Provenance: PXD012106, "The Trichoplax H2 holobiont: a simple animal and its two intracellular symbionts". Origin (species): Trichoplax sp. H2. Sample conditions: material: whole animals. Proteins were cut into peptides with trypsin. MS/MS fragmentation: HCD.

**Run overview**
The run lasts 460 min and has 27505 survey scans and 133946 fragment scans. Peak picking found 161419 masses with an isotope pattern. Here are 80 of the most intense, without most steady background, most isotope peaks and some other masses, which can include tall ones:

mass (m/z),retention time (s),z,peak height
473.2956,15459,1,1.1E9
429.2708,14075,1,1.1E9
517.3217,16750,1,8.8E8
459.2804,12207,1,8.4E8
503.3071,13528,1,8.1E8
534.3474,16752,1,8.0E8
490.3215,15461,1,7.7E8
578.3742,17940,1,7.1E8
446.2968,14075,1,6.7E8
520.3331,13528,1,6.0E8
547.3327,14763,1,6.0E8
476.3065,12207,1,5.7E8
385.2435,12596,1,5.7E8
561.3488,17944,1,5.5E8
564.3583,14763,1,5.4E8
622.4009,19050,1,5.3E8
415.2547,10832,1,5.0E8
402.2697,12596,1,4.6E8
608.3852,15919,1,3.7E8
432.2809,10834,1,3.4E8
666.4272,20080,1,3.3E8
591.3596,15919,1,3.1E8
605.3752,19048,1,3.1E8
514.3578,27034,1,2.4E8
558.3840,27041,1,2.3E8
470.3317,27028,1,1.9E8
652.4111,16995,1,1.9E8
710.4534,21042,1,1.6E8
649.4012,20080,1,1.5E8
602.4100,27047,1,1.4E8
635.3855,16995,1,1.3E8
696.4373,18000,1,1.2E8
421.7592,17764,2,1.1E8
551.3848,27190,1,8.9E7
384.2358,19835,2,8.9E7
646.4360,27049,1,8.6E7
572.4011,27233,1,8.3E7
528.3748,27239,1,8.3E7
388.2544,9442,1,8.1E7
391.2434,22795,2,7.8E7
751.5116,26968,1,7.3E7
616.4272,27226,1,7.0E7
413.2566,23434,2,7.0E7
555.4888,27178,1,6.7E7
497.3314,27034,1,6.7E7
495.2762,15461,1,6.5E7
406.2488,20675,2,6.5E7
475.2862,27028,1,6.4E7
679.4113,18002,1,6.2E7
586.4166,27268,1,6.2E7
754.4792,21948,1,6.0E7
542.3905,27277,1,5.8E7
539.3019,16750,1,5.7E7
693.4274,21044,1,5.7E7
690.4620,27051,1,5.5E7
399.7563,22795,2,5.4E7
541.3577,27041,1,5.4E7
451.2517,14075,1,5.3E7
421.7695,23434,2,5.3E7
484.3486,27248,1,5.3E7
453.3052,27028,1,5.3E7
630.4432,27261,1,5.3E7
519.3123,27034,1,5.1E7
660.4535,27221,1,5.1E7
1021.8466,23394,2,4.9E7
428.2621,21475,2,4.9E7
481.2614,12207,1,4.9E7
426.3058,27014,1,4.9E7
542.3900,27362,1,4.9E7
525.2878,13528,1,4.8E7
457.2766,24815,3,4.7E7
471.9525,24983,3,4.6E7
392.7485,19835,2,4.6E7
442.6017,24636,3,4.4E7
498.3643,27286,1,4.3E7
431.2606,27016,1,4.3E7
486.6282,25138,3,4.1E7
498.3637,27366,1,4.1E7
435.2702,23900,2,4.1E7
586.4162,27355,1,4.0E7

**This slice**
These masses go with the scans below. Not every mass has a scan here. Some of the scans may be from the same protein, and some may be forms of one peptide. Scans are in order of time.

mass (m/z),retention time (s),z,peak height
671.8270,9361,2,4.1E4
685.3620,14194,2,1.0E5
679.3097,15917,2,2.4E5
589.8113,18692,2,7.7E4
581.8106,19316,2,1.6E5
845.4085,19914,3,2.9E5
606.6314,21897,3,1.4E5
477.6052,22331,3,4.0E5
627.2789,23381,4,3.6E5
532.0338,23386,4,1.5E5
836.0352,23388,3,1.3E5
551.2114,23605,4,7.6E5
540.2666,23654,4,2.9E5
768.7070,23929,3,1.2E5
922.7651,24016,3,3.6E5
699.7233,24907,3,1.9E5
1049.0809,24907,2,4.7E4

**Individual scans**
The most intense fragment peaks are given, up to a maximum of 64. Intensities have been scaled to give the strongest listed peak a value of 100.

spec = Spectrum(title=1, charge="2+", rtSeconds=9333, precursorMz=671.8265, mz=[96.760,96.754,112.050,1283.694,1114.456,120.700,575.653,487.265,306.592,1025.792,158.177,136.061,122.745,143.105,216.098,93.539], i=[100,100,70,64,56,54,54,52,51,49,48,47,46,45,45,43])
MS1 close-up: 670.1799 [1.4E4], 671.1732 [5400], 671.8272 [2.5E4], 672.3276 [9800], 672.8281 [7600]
Peptide call: SQGQQNVNPSQR (low)
Peak annotations:
b(2): 216.098
y(4): 487.265

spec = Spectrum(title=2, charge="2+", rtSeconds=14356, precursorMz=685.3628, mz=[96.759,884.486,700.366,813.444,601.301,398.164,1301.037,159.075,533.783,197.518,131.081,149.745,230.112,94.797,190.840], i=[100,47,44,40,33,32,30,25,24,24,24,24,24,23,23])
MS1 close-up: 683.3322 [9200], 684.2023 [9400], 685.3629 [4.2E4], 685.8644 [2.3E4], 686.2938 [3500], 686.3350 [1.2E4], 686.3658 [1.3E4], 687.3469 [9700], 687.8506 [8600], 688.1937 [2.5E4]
Peptide call: SAAANAALVSNQPR (fairly high)
Peak annotations:
a(2): 131.081
b(2): 159.075
b(3): 230.112
b(5)-NH3: 398.164
y(5): 601.301
y(6): 700.366
y(7): 813.444
y(8): 884.486

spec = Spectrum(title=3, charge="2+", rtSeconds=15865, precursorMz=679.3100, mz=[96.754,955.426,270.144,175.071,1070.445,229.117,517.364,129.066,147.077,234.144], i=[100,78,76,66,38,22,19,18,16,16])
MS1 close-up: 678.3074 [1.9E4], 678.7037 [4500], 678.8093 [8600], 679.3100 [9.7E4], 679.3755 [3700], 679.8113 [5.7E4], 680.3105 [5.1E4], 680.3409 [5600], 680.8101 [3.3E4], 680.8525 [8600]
Peptide call: SSLDGAEESTFSK (fairly high)
Peak annotations:
internal GA: 129.066
a(2): 147.077
b(2): 175.071
internal LD: 229.117
y(2): 234.144
b(3)-H2O: 270.144
y(9): 955.426
y(10): 1070.445

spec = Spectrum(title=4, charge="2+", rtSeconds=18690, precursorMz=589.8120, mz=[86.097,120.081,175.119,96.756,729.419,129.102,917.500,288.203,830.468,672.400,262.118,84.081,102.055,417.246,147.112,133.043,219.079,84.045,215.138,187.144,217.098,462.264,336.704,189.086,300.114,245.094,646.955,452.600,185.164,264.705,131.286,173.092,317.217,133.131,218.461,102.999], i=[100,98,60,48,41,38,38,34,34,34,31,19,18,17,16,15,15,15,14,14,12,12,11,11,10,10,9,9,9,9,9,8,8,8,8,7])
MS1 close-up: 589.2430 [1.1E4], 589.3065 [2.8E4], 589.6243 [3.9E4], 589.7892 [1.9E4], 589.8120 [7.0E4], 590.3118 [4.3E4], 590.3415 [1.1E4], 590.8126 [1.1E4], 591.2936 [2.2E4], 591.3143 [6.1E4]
Peptide call: FNSTGPISSIR (high)
Peak annotations:
L/I immonium: 86.097
F immonium: 120.081
y(1): 175.119
internal ST: 189.086
b(2)-NH3: 245.094
b(2): 262.118
y(2): 288.203
y(6)^2: 336.704
y(4): 462.264
y(6): 672.400
y(7): 729.419
y(8): 830.468
y(9): 917.500

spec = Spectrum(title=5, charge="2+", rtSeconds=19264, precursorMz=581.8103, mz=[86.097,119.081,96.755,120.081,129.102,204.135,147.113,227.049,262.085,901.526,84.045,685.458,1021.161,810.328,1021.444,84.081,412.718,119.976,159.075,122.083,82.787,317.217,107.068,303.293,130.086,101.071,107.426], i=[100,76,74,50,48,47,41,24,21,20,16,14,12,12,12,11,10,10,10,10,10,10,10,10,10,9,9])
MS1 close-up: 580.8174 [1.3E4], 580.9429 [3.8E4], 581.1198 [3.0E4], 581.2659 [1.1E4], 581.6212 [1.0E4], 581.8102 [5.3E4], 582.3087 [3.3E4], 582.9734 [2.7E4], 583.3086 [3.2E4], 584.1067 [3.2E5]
Peptide call: TC(cam)SEAIALIGK (high)
Peak annotations:
E-H2O immonium: 84.045
K-NH3 immonium: 84.081
L/I immonium: 86.097
y(1)-H2O: 129.102
y(1)-NH3: 130.086
y(1): 147.113
y(2): 204.135
b(2): 262.085
y(3): 317.217
y(7): 685.458
y(9): 901.526

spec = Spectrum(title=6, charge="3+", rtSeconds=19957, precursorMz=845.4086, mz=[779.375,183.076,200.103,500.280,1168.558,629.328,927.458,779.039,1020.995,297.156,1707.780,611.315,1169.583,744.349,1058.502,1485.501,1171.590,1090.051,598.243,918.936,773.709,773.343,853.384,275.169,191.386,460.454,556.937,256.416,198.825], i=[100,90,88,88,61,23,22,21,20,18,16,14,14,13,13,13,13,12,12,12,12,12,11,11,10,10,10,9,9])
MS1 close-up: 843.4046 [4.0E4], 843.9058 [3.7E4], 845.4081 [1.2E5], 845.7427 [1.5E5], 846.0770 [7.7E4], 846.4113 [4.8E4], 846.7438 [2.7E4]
Peptide call: AQPAQDADNLTTHLSQVDEPQQK (fairly high)
Peak annotations:
b(2)-NH3: 183.076
b(2): 200.103
y(2): 275.169
b(3): 297.156
y(4): 500.280
internal PAQDAD: 598.243
y(5)-H2O: 611.315
y(5): 629.328
y(6): 744.349
y(21)^3: 779.039
y(9): 1058.502
y(10): 1171.590

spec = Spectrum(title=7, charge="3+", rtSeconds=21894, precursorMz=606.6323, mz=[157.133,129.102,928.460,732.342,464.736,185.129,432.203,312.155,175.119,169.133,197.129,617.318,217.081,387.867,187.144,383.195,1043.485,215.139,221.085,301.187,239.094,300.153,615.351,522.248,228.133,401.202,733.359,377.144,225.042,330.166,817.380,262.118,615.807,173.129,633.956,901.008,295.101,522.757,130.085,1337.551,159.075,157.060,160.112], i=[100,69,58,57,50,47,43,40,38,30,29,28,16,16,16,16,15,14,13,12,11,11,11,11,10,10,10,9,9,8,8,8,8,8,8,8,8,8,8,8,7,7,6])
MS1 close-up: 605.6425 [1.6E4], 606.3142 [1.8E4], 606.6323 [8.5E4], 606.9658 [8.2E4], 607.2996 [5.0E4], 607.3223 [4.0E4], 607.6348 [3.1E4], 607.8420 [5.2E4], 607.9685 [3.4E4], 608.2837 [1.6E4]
Peptide call: ALDTLNFDPVN(deam)GKPC(cam)R (high)
Peak annotations:
a(2): 157.133
internal PV-CO: 169.133
y(1): 175.119
b(2): 185.129
internal TL-CO: 187.144
internal PV: 197.129
internal TL: 215.139
internal DT: 217.081
internal LN: 228.133
internal NF: 262.118
b(3): 300.153
internal DPV: 312.155
internal LDT: 330.166
internal NFD: 377.144
b(4)-H2O: 383.195
b(4): 401.202
y(3): 432.203
y(8)^2: 464.736
y(9)^2: 522.248
y(5): 617.318
y(6): 732.342
b(14)-H2O^2: 733.359
y(14)^2: 817.380
y(8): 928.460
y(9): 1043.485

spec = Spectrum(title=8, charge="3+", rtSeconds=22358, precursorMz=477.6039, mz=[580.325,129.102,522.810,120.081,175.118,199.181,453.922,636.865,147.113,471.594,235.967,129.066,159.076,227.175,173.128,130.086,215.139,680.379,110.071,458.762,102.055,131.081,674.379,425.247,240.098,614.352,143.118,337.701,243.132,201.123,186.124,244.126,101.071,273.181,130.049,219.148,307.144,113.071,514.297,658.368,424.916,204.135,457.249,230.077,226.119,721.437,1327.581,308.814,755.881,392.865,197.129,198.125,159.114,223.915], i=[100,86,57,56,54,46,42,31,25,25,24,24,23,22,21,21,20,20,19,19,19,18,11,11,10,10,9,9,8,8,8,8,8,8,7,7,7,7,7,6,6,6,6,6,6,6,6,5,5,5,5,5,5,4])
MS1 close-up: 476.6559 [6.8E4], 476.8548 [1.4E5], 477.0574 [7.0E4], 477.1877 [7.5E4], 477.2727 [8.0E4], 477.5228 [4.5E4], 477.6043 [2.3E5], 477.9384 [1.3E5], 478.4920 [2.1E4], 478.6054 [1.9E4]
Peptide call: ASIDKLEELTRR (high)
Peak annotations:
E immonium: 102.055
a(2): 131.081
b(2): 159.076
y(1): 175.118
y(4)^2: 273.181
y(5)^2: 337.701
y(10)^3: 424.916
y(11)^3: 453.922
y(7)^2: 458.762
parent-H2O^3: 471.594
y(8)-NH3^2: 514.297
y(8)^2: 522.810
y(9)^2: 580.325
y(10)^2: 636.865
y(11)^2: 680.379

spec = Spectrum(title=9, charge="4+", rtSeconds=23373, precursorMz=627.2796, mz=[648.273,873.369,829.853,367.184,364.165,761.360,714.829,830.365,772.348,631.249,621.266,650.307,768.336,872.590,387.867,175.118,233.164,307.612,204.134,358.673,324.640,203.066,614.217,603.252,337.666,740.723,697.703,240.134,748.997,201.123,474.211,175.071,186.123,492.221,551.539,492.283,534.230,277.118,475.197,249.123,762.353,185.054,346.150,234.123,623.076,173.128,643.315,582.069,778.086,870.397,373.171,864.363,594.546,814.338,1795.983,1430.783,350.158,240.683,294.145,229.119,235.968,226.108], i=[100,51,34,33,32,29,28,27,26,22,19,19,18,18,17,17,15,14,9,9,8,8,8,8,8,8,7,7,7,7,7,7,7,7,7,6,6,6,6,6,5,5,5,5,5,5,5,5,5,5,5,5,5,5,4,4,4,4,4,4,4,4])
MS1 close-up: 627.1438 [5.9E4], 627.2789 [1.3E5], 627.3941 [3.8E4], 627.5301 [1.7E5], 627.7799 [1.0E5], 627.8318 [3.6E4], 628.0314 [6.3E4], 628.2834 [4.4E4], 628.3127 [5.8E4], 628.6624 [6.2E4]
Peptide call: NFRDDISDDEFRDLFEQC(cam)GK (high)
Peak annotations:
internal IS-CO: 173.128
internal SD-CO: 175.071
internal SD-H2O: 185.054
y(2)-H2O: 186.123
internal IS: 201.123
internal SD: 203.066
y(2): 204.134
internal DI: 229.119
a(2): 234.123
internal EF-CO: 249.123
internal EF: 277.118
b(5)^2: 324.640
y(3): 364.165
y(4)-H2O: 474.211
y(4)-NH3: 475.197
y(4): 492.221
internal FRDD: 534.230
y(5)-H2O: 603.252
y(5): 621.266
b(5)-NH3: 631.249
b(5): 648.273
y(10)^2: 650.307
y(11)^2: 714.829
y(18)^3: 748.997
b(6): 761.360
y(6): 768.336
y(12)^2: 772.348
y(13)^2: 829.853
b(7)-H2O: 830.365
y(14)-H2O^2: 864.363
y(14)^2: 873.369

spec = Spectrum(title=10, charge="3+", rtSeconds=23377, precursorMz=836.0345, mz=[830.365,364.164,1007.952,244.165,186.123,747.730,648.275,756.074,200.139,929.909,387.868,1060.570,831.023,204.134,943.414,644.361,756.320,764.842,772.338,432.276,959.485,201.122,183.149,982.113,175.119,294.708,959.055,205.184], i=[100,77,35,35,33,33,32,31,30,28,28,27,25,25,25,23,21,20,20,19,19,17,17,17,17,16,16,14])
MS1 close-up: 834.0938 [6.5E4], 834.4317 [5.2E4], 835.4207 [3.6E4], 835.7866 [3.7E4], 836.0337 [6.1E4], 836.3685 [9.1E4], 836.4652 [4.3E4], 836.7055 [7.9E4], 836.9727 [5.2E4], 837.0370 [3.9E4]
The same neutral mass as scan 9, in a different charge state and at about the same time. The peaks in common include that scan's b(5), y(2), y(3) and y(12)^2.
Peptide call: NFRDDISDDEFRDLFEQC(cam)GK (fairly high)
Peak annotations:
y(2)-H2O: 186.123
internal IS: 201.122
y(2): 204.134
y(3): 364.164
b(5): 648.275
y(12)^2: 772.338
parent-NH3^3: 830.365
y(15)^2: 929.909
b(15)^2: 943.414
b(16)^2: 1007.952

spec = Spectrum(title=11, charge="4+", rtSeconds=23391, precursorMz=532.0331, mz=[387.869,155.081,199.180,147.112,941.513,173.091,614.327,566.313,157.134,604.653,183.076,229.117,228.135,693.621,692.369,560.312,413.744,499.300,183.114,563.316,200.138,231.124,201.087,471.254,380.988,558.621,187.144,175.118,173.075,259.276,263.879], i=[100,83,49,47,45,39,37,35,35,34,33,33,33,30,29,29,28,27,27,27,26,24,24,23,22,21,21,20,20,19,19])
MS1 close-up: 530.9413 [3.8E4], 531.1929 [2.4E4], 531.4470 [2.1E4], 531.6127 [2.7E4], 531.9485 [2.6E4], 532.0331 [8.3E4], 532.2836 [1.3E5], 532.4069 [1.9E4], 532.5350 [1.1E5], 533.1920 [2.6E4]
Peptide call: EALDSKVQEAIDVLDKHSK (high)
Peak annotations:
y(1): 147.112
a(2): 173.091
b(2)-H2O: 183.076
b(2): 201.087
y(7)^2: 413.744
y(8)^2: 471.254
y(4): 499.300
y(10)^2: 563.316
y(15)^3: 566.313
y(16)^3: 604.653
y(5): 614.327
y(8): 941.513

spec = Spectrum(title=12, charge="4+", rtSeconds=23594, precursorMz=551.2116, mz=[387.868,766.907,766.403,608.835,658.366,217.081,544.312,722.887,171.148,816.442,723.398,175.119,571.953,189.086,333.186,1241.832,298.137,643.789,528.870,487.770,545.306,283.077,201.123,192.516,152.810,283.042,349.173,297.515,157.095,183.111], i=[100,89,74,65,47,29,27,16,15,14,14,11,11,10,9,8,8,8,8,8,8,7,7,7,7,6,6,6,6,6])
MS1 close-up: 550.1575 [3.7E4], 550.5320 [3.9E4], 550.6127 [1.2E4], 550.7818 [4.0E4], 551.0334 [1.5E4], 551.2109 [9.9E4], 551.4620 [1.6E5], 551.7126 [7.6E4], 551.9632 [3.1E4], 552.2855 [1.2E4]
Peptide call: unidentified

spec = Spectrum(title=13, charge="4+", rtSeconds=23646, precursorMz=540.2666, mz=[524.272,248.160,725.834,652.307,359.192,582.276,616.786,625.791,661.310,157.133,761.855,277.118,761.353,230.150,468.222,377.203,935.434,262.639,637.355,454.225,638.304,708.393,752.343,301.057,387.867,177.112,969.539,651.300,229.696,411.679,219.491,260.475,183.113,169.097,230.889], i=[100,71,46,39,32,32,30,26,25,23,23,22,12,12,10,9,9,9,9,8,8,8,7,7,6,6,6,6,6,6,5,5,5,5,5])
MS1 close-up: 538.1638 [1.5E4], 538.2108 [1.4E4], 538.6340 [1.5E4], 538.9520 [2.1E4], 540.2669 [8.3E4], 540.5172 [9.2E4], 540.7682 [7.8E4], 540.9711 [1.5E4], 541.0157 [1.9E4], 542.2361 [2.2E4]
Peptide call: LDDHGLFHLDSAEAIFETK (high)
Peak annotations:
y(2)-H2O: 230.150
y(2): 248.160
y(4)^2: 262.639
internal FE: 277.118
y(3)-H2O: 359.192
y(3): 377.203
y(12)^3: 454.225
b(8)^2: 468.222
y(4): 524.272
b(10)^2: 582.276
b(11)-H2O^2: 616.786
b(11)^2: 625.791
y(5): 637.355
b(6): 651.300
b(12)-H2O^2: 652.307
b(12)^2: 661.310
y(6): 708.393
b(13)^2: 725.834
b(14)-H2O^2: 752.343
b(14)^2: 761.353
b(14)^2+i: 761.855
b(8): 935.434

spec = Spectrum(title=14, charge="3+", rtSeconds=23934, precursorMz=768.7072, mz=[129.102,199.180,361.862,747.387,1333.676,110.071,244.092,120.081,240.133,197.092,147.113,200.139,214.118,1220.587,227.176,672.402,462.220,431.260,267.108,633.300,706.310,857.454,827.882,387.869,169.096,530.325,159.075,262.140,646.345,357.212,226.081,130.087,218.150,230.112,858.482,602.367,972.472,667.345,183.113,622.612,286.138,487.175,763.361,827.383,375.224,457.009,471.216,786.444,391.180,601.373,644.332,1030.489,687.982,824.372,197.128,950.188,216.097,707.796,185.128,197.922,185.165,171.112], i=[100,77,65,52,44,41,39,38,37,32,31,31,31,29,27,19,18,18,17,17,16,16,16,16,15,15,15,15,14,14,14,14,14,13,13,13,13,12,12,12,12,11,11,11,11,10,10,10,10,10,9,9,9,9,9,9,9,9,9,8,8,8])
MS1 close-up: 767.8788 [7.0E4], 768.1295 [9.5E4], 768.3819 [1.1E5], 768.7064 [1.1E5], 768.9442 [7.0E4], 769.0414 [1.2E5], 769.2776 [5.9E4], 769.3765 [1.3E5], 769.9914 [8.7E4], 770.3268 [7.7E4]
Peptide call: VNEEDDGLVLFTDLTMHEVK (fairly high)
Peak annotations:
H immonium: 110.071
F immonium: 120.081
y(1)-H2O: 129.102
y(1)-NH3: 130.087
y(1): 147.113
b(2)-NH3: 197.092
b(2): 214.118
internal DGL: 286.138
y(3)-H2O: 357.212
y(3): 375.224
y(11)^2: 667.345
y(7): 857.454
y(8): 972.472
y(10): 1220.587
y(11): 1333.676

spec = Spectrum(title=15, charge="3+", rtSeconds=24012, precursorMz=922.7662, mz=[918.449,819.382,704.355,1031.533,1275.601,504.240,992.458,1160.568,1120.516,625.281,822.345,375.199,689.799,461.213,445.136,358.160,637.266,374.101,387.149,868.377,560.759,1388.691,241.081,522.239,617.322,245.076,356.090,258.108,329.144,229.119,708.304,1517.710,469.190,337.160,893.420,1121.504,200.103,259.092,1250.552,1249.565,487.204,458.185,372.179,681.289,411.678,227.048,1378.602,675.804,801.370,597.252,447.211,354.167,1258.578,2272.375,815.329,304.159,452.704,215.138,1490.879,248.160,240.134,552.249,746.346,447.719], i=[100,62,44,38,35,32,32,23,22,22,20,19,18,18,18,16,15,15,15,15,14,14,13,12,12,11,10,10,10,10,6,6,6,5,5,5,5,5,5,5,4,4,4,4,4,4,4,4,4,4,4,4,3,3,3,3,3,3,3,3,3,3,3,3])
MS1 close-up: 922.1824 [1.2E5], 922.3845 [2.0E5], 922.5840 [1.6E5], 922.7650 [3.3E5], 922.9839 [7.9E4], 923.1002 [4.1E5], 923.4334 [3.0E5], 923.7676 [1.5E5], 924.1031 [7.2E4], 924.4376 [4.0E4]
Peptide call: not identified

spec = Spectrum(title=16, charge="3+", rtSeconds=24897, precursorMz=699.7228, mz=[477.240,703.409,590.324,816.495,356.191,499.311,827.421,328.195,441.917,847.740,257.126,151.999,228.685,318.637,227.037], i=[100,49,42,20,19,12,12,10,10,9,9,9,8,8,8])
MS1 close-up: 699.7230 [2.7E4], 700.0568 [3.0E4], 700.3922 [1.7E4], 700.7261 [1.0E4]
Peptide call: AANVVLDEIEQVILIGGSTR (fairly high)
Peak annotations:
b(3): 257.126
a(4): 328.195
b(4): 356.191
y(5): 477.240
y(6): 590.324
y(7): 703.409
y(8): 816.495

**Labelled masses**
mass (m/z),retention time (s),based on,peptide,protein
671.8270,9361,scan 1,SQGQQNVNPSQR (uncertain),"Polyadenylate-binding protein (B3S125), if the peptide is right"
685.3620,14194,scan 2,SAAANAALVSNQPR,Polyadenylate-binding protein (B3S125)
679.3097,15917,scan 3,SSLDGAEESTFSK,Hypoxia up-regulated protein 1 (B3SCT3)
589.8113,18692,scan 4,FNSTGPISSIR,Polyadenylate-binding protein (B3S125)
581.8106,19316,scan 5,TC(cam)SEAIALIGK,Protein kinase domain-containing protein (B3RTU3)
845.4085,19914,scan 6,AQPAQDADNLTTHLSQVDEPQQK,Polyadenylate-binding protein (B3S125)
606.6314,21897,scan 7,ALDTLNFDPVN(deam)GKPC(cam)R,Polyadenylate-binding protein (B3S125)
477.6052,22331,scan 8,ASIDKLEELTRR,Hypoxia up-regulated protein 1 (B3SCT3)
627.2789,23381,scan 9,NFRDDISDDEFRDLFEQC(cam)GK,Polyadenylate-binding protein (B3S125)
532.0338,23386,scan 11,EALDSKVQEAIDVLDKHSK,Polyadenylate-binding protein (B3S125)
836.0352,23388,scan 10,NFRDDISDDEFRDLFEQC(cam)GK,Polyadenylate-binding protein (B3S125)
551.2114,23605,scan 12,unknown,-
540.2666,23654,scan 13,LDDHGLFHLDSAEAIFETK,Hypoxia up-regulated protein 1 (B3SCT3)
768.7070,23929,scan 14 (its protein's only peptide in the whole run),VNEEDDGLVLFTDLTMHEVK,Transcription elongation factor SPT5 (B3SBS3) (rests on one peptide)
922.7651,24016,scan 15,unknown,-
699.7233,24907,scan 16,AANVVLDEIEQVILIGGSTR,Hypoxia up-regulated protein 1 (B3SCT3)
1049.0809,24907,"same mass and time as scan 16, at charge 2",AANVVLDEIEQVILIGGSTR,Hypoxia up-regulated protein 1 (B3SCT3)

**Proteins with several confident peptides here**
- Scans 2, 4, 6, 7, 9, 10 and 11: 6 peptides of Polyadenylate-binding protein (TRIADDRAFT_27786, B3S125, Trichoplax adhaerens). These scans cover residues 39-49, 76-91, 206-225, 495-508, 534-556 and 599-617 of its 622 residues. Scan 1 may belong here too.
- Scans 3, 8, 13 and 16: 4 peptides of Hypoxia up-regulated protein 1 (TRIADDRAFT_33578, B3SCT3, Trichoplax adhaerens). These scans cover residues 338-357, 511-542 and 620-631 of its 900 residues.